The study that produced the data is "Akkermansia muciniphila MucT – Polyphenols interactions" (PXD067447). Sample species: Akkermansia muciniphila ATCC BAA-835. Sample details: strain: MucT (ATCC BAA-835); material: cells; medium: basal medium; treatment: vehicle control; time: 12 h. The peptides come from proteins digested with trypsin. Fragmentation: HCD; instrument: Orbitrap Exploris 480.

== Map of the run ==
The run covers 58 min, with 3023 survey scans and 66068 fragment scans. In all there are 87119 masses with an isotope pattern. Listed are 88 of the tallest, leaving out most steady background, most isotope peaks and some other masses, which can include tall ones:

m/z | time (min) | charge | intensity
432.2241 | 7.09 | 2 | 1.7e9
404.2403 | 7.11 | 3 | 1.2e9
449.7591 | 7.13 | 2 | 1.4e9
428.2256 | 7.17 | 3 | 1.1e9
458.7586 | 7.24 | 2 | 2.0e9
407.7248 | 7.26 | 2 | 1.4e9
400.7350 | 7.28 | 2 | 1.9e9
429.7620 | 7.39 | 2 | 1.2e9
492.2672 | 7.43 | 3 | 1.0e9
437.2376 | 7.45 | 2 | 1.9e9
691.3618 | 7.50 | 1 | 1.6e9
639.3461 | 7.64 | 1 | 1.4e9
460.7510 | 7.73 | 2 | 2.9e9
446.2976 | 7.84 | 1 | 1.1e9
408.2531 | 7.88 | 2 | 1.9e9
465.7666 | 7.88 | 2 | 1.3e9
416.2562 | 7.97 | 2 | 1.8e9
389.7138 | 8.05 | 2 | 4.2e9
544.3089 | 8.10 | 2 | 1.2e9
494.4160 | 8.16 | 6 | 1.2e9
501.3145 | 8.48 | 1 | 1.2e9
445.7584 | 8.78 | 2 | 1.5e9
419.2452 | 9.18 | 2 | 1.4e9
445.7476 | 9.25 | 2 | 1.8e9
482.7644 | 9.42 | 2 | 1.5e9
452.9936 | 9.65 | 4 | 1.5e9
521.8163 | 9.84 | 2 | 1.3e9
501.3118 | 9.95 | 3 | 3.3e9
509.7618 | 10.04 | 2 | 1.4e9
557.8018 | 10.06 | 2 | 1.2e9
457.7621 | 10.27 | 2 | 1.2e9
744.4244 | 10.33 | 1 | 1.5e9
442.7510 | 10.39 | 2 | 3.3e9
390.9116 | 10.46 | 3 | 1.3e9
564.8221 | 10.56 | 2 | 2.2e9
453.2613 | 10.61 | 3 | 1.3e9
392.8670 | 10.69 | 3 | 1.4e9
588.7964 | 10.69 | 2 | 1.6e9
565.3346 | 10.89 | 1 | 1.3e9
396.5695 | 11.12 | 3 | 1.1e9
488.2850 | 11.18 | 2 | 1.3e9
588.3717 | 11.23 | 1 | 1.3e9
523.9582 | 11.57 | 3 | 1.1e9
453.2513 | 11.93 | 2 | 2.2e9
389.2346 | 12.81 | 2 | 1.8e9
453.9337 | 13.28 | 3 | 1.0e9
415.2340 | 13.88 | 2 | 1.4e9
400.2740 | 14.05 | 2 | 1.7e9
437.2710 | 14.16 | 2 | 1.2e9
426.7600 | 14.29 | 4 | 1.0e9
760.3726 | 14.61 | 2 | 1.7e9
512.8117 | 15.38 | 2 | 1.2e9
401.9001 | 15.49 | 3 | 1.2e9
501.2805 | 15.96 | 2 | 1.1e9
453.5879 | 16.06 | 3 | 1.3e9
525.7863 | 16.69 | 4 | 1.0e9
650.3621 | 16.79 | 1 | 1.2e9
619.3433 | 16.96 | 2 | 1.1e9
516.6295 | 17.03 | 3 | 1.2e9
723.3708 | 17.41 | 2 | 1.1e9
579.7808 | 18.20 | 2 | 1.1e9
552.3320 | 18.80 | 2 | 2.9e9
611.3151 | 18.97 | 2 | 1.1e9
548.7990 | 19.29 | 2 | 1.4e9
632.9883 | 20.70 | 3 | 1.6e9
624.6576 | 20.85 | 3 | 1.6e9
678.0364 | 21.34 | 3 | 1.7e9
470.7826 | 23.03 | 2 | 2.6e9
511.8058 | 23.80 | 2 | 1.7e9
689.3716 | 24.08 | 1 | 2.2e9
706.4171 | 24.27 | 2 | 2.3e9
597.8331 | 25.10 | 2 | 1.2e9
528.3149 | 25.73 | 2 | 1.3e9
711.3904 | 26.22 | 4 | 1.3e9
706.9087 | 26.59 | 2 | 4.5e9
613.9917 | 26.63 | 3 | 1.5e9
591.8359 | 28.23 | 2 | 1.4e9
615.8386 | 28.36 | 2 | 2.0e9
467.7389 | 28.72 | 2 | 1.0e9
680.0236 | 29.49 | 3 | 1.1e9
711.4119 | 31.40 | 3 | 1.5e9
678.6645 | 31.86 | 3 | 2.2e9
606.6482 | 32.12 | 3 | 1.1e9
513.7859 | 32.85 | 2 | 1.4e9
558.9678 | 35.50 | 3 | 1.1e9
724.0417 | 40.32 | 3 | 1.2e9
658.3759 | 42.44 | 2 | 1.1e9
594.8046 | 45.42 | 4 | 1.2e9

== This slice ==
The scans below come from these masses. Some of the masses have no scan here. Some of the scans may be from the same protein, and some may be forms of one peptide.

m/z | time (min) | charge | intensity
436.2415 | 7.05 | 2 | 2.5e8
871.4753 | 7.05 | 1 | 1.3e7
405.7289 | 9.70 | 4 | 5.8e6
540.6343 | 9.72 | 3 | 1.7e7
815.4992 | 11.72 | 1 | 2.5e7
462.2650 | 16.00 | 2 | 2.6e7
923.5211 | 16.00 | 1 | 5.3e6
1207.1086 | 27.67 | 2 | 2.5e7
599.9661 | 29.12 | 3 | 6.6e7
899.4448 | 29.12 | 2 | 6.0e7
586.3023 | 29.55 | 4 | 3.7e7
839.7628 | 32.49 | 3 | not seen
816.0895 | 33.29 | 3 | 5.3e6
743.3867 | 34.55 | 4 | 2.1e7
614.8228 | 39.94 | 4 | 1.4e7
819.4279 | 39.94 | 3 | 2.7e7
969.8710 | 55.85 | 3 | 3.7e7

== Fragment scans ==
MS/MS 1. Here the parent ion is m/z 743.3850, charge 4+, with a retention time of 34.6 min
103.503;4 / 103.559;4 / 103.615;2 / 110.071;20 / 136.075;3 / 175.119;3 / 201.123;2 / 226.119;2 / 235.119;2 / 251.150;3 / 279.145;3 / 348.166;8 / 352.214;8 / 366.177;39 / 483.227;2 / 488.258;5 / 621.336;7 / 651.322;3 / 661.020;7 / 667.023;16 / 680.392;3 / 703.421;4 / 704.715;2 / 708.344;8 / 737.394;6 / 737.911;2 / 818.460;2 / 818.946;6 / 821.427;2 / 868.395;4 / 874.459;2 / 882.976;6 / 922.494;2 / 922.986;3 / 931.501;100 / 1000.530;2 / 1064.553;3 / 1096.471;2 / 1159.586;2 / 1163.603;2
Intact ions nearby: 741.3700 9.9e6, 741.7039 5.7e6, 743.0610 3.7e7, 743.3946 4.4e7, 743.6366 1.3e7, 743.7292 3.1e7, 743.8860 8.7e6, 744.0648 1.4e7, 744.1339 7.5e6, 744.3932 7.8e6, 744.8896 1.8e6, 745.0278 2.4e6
Possible peptides:
1) MDIIHDNAADLSALNGKTVAVIGYGAQGR 0.60
From: Ketol-acid reductoisomerase (NADP(+)) (ilvC, B2URB8), if the peptide is right
Peaks accounted for:
103.503;4 [?] / 103.559;4 [?] / 103.615;2 [?] / 110.071;20 [imm H] / 136.075;3 [imm Y] / 175.119;3 [y_1] / 201.123;2 [?] / 226.119;2 [?] / 235.119;2 [?] / 251.150;3 [?] / 279.145;3 [?] / 348.166;8 [?] / 352.214;8 [?] / 366.177;39 [?] / 483.227;2 [?] / 488.258;5 [y_5] / 621.336;7 [?] / 651.322;3 [y_6] / 661.020;7 [?] / 667.023;16 [?] / 680.392;3 [?] / 703.421;4 [?] / 704.715;2 [?] / 708.344;8 [y_7] / 737.394;6 [y_15-NH3++] / 737.911;2 [?] / 818.460;2 [?] / 818.946;6 [?] / 821.427;2 [y_8] / 868.395;4 [?] / 874.459;2 [?] / 882.976;6 [?] / 922.494;2 [?] / 922.986;3 [?] / 931.501;100 [?] / 1000.530;2 [?] / 1064.553;3 [?] / 1096.471;2 [b_10] / 1159.586;2 [?] / 1163.603;2 [?]

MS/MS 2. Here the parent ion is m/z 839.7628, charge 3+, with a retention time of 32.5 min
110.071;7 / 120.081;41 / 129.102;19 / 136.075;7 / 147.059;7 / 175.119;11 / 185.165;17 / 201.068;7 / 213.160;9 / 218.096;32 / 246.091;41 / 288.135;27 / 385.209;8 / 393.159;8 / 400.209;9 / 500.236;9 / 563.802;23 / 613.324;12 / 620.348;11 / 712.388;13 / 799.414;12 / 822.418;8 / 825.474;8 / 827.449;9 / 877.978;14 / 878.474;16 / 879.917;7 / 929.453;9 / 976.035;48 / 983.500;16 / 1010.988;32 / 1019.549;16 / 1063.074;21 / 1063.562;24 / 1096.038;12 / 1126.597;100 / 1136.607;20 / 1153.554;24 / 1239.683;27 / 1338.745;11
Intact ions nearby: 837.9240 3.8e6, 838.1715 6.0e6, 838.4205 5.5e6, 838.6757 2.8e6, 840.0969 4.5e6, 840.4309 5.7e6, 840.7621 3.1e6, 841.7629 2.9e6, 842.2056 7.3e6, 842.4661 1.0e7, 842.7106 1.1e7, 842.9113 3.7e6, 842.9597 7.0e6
Possible peptides:
1) AC[Propionamide]FSSPVTSDLVLPGGEKLAGGGQR 0.40
From: Lipoate-protein ligase A-like protein (Amuc_1526, B2ULG0), if the peptide is right
Peaks accounted for:
110.071;7 [?] / 120.081;41 [imm F] / 129.102;19 [?] / 136.075;7 [?] / 147.059;7 [?] / 175.119;11 [y_1] / 185.165;17 [internal-LV-CO] / 201.068;7 [?] / 213.160;9 [internal-LV] / 218.096;32 [a_2] / 246.091;41 [b_2] / 288.135;27 [?] / 385.209;8 [internal-SPVT] / 393.159;8 [b_3] / 400.209;9 [?] / 500.236;9 [internal-PVTSD] / 563.802;23 [y_12++] / 613.324;12 [internal-PVTSDL] / 620.348;11 [y_13++] / 712.388;13 [?] / 799.414;12 [?] / 822.418;8 [?] / 825.474;8 [?] / 827.449;9 [y_17++] / 877.978;14 [y_18++] / 878.474;16 [y_18++ isotope] / 879.917;7 [?] / 929.453;9 [?] / 976.035;48 [y_20++] / 983.500;16 [?] / 1010.988;32 [?] / 1019.549;16 [y_21++] / 1063.074;21 [y_22++] / 1063.562;24 [?] / 1096.038;12 [?] / 1126.597;100 [y_12] / 1136.607;20 [y_23++] / 1153.554;24 [?] / 1239.683;27 [y_13] / 1338.745;11 [y_14]

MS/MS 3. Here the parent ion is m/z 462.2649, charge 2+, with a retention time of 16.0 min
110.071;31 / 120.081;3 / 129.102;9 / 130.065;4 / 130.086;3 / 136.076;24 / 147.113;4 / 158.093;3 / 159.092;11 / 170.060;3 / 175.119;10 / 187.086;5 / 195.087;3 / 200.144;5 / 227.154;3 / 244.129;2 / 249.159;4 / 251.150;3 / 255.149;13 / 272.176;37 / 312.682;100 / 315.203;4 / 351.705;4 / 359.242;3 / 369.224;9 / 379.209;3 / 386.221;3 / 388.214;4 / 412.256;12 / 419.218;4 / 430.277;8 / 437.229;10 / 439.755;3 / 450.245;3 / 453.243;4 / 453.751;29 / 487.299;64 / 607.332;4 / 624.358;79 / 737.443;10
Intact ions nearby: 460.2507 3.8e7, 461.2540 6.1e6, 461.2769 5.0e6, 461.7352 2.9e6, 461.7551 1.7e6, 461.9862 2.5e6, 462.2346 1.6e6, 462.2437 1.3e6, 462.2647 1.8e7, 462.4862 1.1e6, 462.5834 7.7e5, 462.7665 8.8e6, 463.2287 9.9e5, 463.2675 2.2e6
Possible peptides:
1) WIHGALAR 0.99
From: Lipoate-protein ligase A-like protein (Amuc_1526, B2ULG0)
Peaks accounted for:
110.071;31 [imm H] / 120.081;3 [?] / 129.102;9 [?] / 130.065;4 [?] / 130.086;3 [?] / 136.076;24 [?] / 147.113;4 [?] / 158.093;3 [y_1-NH3] / 159.092;11 [imm W] / 170.060;3 [?] / 175.119;10 [y_1] / 187.086;5 [?] / 195.087;3 [internal-HG] / 200.144;5 [?] / 227.154;3 [?] / 244.129;2 [?] / 249.159;4 [?] / 251.150;3 [internal-IH] / 255.149;13 [?] / 272.176;37 [a_2] / 312.682;100 [y_6++] / 315.203;4 [?] / 351.705;4 [?] / 359.242;3 [y_3] / 369.224;9 [y_7++] / 379.209;3 [internal-IHGA] / 386.221;3 [?] / 388.214;4 [?] / 412.256;12 [?] / 419.218;4 [b_3-H2O] / 430.277;8 [y_4] / 437.229;10 [b_3] / 439.755;3 [?] / 450.245;3 [?] / 453.243;4 [?] / 453.751;29 [prec-NH3++] / 487.299;64 [y_5] / 607.332;4 [y_6-NH3] / 624.358;79 [y_6] / 737.443;10 [y_7]

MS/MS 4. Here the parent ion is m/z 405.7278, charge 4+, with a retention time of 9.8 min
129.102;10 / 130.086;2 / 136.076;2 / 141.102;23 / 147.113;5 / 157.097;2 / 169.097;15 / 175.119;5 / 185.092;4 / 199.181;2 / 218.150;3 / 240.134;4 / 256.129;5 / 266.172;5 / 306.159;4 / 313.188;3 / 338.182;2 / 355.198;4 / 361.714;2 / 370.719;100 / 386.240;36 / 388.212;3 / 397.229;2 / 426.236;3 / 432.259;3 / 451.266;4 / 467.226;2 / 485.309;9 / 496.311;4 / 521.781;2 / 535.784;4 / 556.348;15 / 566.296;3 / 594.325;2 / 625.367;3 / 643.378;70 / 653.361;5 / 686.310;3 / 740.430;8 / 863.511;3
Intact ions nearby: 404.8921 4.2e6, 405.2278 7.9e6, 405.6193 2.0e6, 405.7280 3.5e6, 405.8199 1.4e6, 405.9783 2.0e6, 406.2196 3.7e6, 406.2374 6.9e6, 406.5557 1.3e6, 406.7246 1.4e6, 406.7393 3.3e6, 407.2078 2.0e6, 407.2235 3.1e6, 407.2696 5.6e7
Possible peptides:
1) KGEKERPSSAVLYR 0.90
From: Lipoate-protein ligase A-like protein (Amuc_1526, B2ULG0)
Peaks accounted for:
129.102;10 [?] / 130.086;2 [?] / 136.076;2 [imm Y] / 141.102;23 [?] / 147.113;5 [?] / 157.097;2 [?] / 169.097;15 [b_2-NH3] / 175.119;5 [y_1] / 185.092;4 [?] / 199.181;2 [?] / 218.150;3 [?] / 240.134;4 [?] / 256.129;5 [?] / 266.172;5 [?] / 306.159;4 [?] / 313.188;3 [?] / 338.182;2 [y_2] / 355.198;4 [?] / 361.714;2 [?] / 370.719;100 [?] / 386.240;36 [?] / 388.212;3 [?] / 397.229;2 [?] / 426.236;3 [b_4-NH3] / 432.259;3 [?] / 451.266;4 [y_3] / 467.226;2 [?] / 485.309;9 [?] / 496.311;4 [?] / 521.781;2 [?] / 535.784;4 [b_10++] / 556.348;15 [?] / 566.296;3 [?] / 594.325;2 [?] / 625.367;3 [?] / 643.378;70 [?] / 653.361;5 [y_11++] / 686.310;3 [?] / 740.430;8 [?] / 863.511;3 [?]

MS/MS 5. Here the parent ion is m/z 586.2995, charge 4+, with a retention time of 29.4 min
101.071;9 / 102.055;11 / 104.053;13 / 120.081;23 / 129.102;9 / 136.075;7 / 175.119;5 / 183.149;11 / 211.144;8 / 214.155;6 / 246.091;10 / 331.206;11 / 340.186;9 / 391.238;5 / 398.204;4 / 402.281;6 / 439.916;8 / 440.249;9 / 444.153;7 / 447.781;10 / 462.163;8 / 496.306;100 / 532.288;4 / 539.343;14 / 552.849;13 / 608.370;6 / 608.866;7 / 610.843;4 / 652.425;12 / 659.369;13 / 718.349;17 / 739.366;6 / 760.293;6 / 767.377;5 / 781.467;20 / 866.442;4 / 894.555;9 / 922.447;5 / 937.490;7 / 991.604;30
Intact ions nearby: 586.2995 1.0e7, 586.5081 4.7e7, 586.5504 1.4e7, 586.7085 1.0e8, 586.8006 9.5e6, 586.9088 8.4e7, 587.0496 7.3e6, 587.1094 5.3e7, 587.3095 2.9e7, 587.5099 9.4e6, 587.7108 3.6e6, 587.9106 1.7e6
Possible peptides:
1) RVFEEGFGCPGLIAVHQNPSGK 0.90
From: Ketol-acid reductoisomerase (NADP(+)) (ilvC, B2URB8)
Peaks accounted for:
101.071;9 [imm Q] / 102.055;11 [imm E] / 104.053;13 [?] / 120.081;23 [b_2-NH3++] / 129.102;9 [y_1-H2O] / 136.075;7 [?] / 175.119;5 [?] / 183.149;11 [?] / 211.144;8 [?] / 214.155;6 [?] / 246.091;10 [?] / 331.206;11 [?] / 340.186;9 [?] / 391.238;5 [?] / 398.204;4 [?] / 402.281;6 [?] / 439.916;8 [y_13+++] / 440.249;9 [y_13+++ isotope] / 444.153;7 [?] / 447.781;10 [?] / 462.163;8 [?] / 496.306;100 [?] / 532.288;4 [b_4] / 539.343;14 [?] / 552.849;13 [?] / 608.370;6 [?] / 608.866;7 [?] / 610.843;4 [y_12++] / 652.425;12 [?] / 659.369;13 [y_13++] / 718.349;17 [b_6] / 739.366;6 [?] / 760.293;6 [?] / 767.377;5 [y_7] / 781.467;20 [?] / 866.442;4 [y_8] / 894.555;9 [?] / 922.447;5 [b_8] / 937.490;7 [y_9] / 991.604;30 [?]
Likely co-fragmented peptide: MNSEPSNVVKFYNGEQIPLELHKVR, 5+, precursor 586.51. Ions: 175.119 (y_1), 246.091 (b_2), 402.281 (y_3), 462.163 (b_4), 539.343 (y_4), 652.425 (y_5), 760.293 (b_7), 781.467 (y_6), 894.555 (y_7), 991.604 (y_8)

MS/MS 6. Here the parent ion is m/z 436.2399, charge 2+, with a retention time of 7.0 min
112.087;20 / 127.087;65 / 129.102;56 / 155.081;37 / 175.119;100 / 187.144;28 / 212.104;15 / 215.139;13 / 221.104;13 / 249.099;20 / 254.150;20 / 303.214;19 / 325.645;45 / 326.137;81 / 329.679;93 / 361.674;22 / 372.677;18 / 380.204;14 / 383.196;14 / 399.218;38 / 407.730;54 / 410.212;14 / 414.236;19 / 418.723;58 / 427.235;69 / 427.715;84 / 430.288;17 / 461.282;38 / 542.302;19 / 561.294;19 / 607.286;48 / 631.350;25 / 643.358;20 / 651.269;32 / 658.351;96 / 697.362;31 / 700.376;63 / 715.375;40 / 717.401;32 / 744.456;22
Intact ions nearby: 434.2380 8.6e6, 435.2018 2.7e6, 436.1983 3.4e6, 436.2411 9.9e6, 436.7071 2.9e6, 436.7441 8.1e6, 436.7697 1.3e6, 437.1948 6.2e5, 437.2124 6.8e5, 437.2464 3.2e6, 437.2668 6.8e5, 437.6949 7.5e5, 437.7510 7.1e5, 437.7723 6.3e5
Possible peptides:
1) GPGTEVRR 0.99
From: Ketol-acid reductoisomerase (NADP(+)) (ilvC, B2URB8)
Peaks accounted for:
112.087;20 [imm R-NH3] / 127.087;65 [a_2] / 129.102;56 [?] / 155.081;37 [b_2] / 175.119;100 [y_1] / 187.144;28 [?] / 212.104;15 [b_3] / 215.139;13 [?] / 221.104;13 [?] / 249.099;20 [?] / 254.150;20 [?] / 303.214;19 [?] / 325.645;45 [?] / 326.137;81 [?] / 329.679;93 [?] / 361.674;22 [?] / 372.677;18 [?] / 380.204;14 [?] / 383.196;14 [?] / 399.218;38 [y_7-NH3++] / 407.730;54 [y_7++] / 410.212;14 [?] / 414.236;19 [?] / 418.723;58 [?] / 427.235;69 [prec-H2O++] / 427.715;84 [?] / 430.288;17 [y_3] / 461.282;38 [?] / 542.302;19 [y_4-NH3] / 561.294;19 [?] / 607.286;48 [?] / 631.350;25 [?] / 643.358;20 [y_5-NH3] / 651.269;32 [?] / 658.351;96 [?] / 697.362;31 [b_7] / 700.376;63 [y_6-NH3] / 715.375;40 [?] / 717.401;32 [y_6] / 744.456;22 [?]

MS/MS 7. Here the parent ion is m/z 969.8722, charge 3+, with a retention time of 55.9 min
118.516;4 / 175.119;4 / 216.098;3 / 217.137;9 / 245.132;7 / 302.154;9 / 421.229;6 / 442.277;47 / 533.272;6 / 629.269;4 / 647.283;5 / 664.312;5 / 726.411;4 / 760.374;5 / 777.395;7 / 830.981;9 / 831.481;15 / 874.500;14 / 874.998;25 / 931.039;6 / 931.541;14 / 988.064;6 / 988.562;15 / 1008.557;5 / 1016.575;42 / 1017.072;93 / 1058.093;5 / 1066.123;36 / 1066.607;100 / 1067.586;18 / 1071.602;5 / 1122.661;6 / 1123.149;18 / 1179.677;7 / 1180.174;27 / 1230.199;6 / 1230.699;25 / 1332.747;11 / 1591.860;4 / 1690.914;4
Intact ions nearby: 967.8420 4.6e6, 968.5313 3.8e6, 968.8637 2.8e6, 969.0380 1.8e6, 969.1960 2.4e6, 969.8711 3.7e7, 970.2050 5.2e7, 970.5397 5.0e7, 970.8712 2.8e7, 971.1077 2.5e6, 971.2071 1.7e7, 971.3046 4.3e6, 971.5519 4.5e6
Possible peptides:
1) MLGFTNIVGNLSPLPELVLWRDPVAR 0.99
From: Lipoate-protein ligase A-like protein (Amuc_1526, B2ULG0)
Peaks accounted for:
118.516;4 [?] / 175.119;4 [y_1] / 216.098;3 [?] / 217.137;9 [a_2] / 245.132;7 [b_2] / 302.154;9 [b_3] / 421.229;6 [?] / 442.277;47 [y_4] / 533.272;6 [?] / 629.269;4 [?] / 647.283;5 [b_6-NH3] / 664.312;5 [b_6] / 726.411;4 [?] / 760.374;5 [b_7-NH3] / 777.395;7 [b_7] / 830.981;9 [y_14++] / 831.481;15 [y_14++ isotope] / 874.500;14 [y_15++] / 874.998;25 [y_15++ isotope] / 931.039;6 [y_16++] / 931.541;14 [y_16++ isotope] / 988.064;6 [y_17++] / 988.562;15 [?] / 1008.557;5 [?] / 1016.575;42 [y_18++] / 1017.072;93 [y_18++ isotope] / 1058.093;5 [?] / 1066.123;36 [?] / 1066.607;100 [?] / 1067.586;18 [?] / 1071.602;5 [?] / 1122.661;6 [y_20++] / 1123.149;18 [?] / 1179.677;7 [y_21++] / 1180.174;27 [?] / 1230.199;6 [y_22++] / 1230.699;25 [?] / 1332.747;11 [?] / 1591.860;4 [?] / 1690.914;4 [?]

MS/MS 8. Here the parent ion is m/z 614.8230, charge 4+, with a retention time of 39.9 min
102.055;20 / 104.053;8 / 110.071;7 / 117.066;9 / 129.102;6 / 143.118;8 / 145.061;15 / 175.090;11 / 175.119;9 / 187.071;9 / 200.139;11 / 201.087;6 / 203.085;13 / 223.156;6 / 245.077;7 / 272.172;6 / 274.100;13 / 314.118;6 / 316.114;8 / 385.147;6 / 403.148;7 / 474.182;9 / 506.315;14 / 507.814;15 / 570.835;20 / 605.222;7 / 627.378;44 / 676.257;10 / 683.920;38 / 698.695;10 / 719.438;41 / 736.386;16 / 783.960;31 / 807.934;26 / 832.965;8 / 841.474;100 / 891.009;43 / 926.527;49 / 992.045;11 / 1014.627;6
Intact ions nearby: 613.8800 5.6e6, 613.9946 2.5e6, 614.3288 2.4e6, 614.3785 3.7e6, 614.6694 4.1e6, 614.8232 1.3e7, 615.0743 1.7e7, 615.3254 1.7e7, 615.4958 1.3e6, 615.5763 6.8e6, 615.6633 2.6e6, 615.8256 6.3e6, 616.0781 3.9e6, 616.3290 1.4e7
Possible peptides:
1) SGEEAMAVDEALLEWGRKPVLR 0.99
From: Lipoate-protein ligase A-like protein (Amuc_1526, B2ULG0)
Peaks accounted for:
102.055;20 [imm E] / 104.053;8 [imm M] / 110.071;7 [?] / 117.066;9 [a_2] / 129.102;6 [?] / 143.118;8 [?] / 145.061;15 [b_2] / 175.090;11 [internal-AM-CO] / 175.119;9 [y_1] / 187.071;9 [internal-GE] / 200.139;11 [?] / 201.087;6 [internal-EA] / 203.085;13 [internal-AM] / 223.156;6 [?] / 245.077;7 [internal-DE] / 272.172;6 [?] / 274.100;13 [b_3] / 314.118;6 [?] / 316.114;8 [internal-GEE] / 385.147;6 [?] / 403.148;7 [b_4] / 474.182;9 [b_5] / 506.315;14 [y_8++] / 507.814;15 [?] / 570.835;20 [y_9++] / 605.222;7 [b_6] / 627.378;44 [y_10++] / 676.257;10 [b_7] / 683.920;38 [y_11++] / 698.695;10 [?] / 719.438;41 [y_12++] / 736.386;16 [?] / 783.960;31 [y_13++] / 807.934;26 [?] / 832.965;8 [y_14-NH3++] / 841.474;100 [y_14++] / 891.009;43 [y_15++] / 926.527;49 [y_16++] / 992.045;11 [y_17++] / 1014.627;6 [?]

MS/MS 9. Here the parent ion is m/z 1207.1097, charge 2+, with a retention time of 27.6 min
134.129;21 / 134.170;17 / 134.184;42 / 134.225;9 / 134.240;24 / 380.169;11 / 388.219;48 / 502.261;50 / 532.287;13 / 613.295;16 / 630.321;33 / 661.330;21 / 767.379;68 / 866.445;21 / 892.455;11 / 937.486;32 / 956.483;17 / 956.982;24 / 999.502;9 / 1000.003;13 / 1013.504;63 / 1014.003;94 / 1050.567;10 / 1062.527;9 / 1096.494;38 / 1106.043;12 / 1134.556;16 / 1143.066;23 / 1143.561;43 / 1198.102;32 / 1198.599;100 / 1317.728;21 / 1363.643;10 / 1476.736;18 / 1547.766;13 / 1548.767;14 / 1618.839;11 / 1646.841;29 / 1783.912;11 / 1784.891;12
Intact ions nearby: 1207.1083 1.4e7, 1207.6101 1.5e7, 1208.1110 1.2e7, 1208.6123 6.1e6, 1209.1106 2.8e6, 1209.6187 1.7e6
Compared with scan 5, the neutral mass is about 71.04 Da heavier. Recurring here: that scan's b_4, y_7, y_8 and y_9.
Possible peptides:
1) RVFEEGFGC[Propionamide]PGLIAVHQNPSGK 0.70
From: Ketol-acid reductoisomerase (NADP(+)) (ilvC, B2URB8), if the peptide is right
Peaks accounted for:
134.129;21 [?] / 134.170;17 [?] / 134.184;42 [?] / 134.225;9 [?] / 134.240;24 [?] / 380.169;11 [internal-HQN] / 388.219;48 [y_4] / 502.261;50 [y_5] / 532.287;13 [b_4] / 613.295;16 [y_6-NH3] / 630.321;33 [y_6] / 661.330;21 [b_5] / 767.379;68 [y_7] / 866.445;21 [y_8] / 892.455;11 [b_16++] / 937.486;32 [y_9] / 956.483;17 [b_17++] / 956.982;24 [b_17++ isotope] / 999.502;9 [?] / 1000.003;13 [?] / 1013.504;63 [b_18++] / 1014.003;94 [b_18++ isotope] / 1050.567;10 [y_10] / 1062.527;9 [?] / 1096.494;38 [b_9] / 1106.043;12 [?] / 1134.556;16 [?] / 1143.066;23 [?] / 1143.561;43 [?] / 1198.102;32 [prec-H2O++] / 1198.599;100 [prec-NH3++] / 1317.728;21 [y_13] / 1363.643;10 [b_12] / 1476.736;18 [b_13] / 1547.766;13 [b_14] / 1548.767;14 [b_14 isotope] / 1618.839;11 [a_15] / 1646.841;29 [b_15] / 1783.912;11 [b_16] / 1784.891;12 [?]

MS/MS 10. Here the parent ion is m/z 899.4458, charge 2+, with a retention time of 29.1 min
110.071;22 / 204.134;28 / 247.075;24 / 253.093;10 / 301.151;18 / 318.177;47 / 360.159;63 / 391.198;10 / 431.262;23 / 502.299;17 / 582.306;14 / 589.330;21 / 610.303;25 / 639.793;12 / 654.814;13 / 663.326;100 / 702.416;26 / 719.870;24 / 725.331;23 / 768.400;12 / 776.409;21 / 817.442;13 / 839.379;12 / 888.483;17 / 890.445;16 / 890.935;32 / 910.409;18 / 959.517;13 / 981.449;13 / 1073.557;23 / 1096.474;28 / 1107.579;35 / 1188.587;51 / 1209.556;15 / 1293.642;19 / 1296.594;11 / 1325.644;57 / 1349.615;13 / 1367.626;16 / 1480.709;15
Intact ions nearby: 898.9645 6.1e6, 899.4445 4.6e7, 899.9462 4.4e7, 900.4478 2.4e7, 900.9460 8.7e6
Possible peptides:
1) MDIIHDNAADLSALNGK 0.99
From: Ketol-acid reductoisomerase (NADP(+)) (ilvC, B2URB8)
Peaks accounted for:
110.071;22 [imm H] / 204.134;28 [y_2] / 247.075;24 [b_2] / 253.093;10 [internal-HD] / 301.151;18 [y_3-NH3] / 318.177;47 [y_3] / 360.159;63 [b_3] / 391.198;10 [?] / 431.262;23 [y_4] / 502.299;17 [y_5] / 582.306;14 [a_5] / 589.330;21 [y_6] / 610.303;25 [b_5] / 639.793;12 [b_12-H2O++] / 654.814;13 [y_13-NH3++] / 663.326;100 [y_13++] / 702.416;26 [y_7] / 719.870;24 [y_14++] / 725.331;23 [b_6] / 768.400;12 [?] / 776.409;21 [y_15++] / 817.442;13 [y_8] / 839.379;12 [b_7] / 888.483;17 [y_9] / 890.445;16 [prec-H2O++] / 890.935;32 [prec-NH3++] / 910.409;18 [b_8] / 959.517;13 [y_10] / 981.449;13 [b_9] / 1073.557;23 [y_11] / 1096.474;28 [b_10] / 1107.579;35 [?] / 1188.587;51 [y_12] / 1209.556;15 [b_11] / 1293.642;19 [?] / 1296.594;11 [b_12] / 1325.644;57 [y_13] / 1349.615;13 [b_13-H2O] / 1367.626;16 [b_13] / 1480.709;15 [b_14]

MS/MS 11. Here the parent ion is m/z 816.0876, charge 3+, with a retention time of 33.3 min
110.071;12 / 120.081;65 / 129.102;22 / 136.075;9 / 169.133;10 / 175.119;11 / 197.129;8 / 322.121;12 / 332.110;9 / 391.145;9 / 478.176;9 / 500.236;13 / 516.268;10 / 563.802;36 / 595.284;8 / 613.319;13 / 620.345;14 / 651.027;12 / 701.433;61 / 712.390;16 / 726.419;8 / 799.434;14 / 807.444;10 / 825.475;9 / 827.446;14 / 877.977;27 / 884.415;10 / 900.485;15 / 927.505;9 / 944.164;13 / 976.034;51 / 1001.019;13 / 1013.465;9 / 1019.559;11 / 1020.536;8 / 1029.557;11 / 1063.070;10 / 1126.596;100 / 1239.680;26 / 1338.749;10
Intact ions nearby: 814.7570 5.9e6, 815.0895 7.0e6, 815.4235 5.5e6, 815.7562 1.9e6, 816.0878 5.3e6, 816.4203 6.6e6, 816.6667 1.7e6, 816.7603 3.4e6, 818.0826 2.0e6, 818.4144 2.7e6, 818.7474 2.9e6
Possible peptides:
1) ACFSSPVTSDLVLPGGEKLAGGGQR 0.99
From: Lipoate-protein ligase A-like protein (Amuc_1526, B2ULG0)
Peaks accounted for:
110.071;12 [?] / 120.081;65 [imm F] / 129.102;22 [?] / 136.075;9 [?] / 169.133;10 [internal-PV-CO] / 175.119;11 [y_1] / 197.129;8 [internal-PV] / 322.121;12 [b_3] / 332.110;9 [?] / 391.145;9 [b_4-H2O] / 478.176;9 [b_5-H2O] / 500.236;13 [internal-PVTSD] / 516.268;10 [?] / 563.802;36 [y_12++] / 595.284;8 [?] / 613.319;13 [internal-PVTSDL] / 620.345;14 [y_13++] / 651.027;12 [?] / 701.433;61 [?] / 712.390;16 [?] / 726.419;8 [y_15++] / 799.434;14 [?] / 807.444;10 [?] / 825.475;9 [?] / 827.446;14 [y_17++] / 877.977;27 [y_18++] / 884.415;10 [?] / 900.485;15 [?] / 927.505;9 [y_19++] / 944.164;13 [?] / 976.034;51 [y_20++] / 1001.019;13 [?] / 1013.465;9 [?] / 1019.559;11 [y_21++] / 1020.536;8 [?] / 1029.557;11 [?] / 1063.070;10 [y_22++] / 1126.596;100 [y_12] / 1239.680;26 [y_13] / 1338.749;10 [y_14]

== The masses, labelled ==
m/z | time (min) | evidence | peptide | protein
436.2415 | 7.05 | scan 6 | GPGTEVRR | ilvC
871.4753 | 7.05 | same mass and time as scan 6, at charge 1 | GPGTEVRR | ilvC
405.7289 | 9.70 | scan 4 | KGEKERPSSAVLYR | Lipoate-protein ligase A-like protein (B2ULG0)
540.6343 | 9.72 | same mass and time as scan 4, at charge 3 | KGEKERPSSAVLYR | Lipoate-protein ligase A-like protein (B2ULG0)
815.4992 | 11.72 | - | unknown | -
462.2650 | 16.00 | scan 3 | WIHGALAR | Lipoate-protein ligase A-like protein (B2ULG0)
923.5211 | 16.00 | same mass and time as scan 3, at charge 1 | WIHGALAR | Lipoate-protein ligase A-like protein (B2ULG0)
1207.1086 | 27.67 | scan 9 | RVFEEGFGC[Propionamide]PGLIAVHQNPSGK (uncertain) | ilvC, if the peptide is right
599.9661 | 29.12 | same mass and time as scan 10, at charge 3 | MDIIHDNAADLSALNGK | ilvC
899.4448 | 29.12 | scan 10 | MDIIHDNAADLSALNGK | ilvC
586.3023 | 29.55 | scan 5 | RVFEEGFGCPGLIAVHQNPSGK | ilvC
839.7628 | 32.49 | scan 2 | AC[Propionamide]FSSPVTSDLVLPGGEKLAGGGQR (only a guess) | Lipoate-protein ligase A-like protein (B2ULG0), if the peptide is right
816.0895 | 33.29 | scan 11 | ACFSSPVTSDLVLPGGEKLAGGGQR | Lipoate-protein ligase A-like protein (B2ULG0)
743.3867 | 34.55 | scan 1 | MDIIHDNAADLSALNGKTVAVIGYGAQGR (uncertain) | ilvC, if the peptide is right
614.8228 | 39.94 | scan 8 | SGEEAMAVDEALLEWGRKPVLR | Lipoate-protein ligase A-like protein (B2ULG0)
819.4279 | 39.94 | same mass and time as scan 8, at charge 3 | SGEEAMAVDEALLEWGRKPVLR | Lipoate-protein ligase A-like protein (B2ULG0)
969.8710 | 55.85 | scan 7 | MLGFTNIVGNLSPLPELVLWRDPVAR | Lipoate-protein ligase A-like protein (B2ULG0)

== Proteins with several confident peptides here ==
- Scans 3, 4, 7, 8 and 11: 5 peptides of Lipoate-protein ligase A-like protein (Amuc_1526, B2ULG0). These scans cover residues 1-48, 104-125 and 147-171 of its 246 residues. Scan 2 may belong here too.
- Scans 5, 6 and 10: 3 peptides of Ketol-acid reductoisomerase (NADP(+)) (ilvC, B2URB8). These scans cover residues 1-17 and 130-158 of its 326 residues. Scans 1 and 9 may belong here too.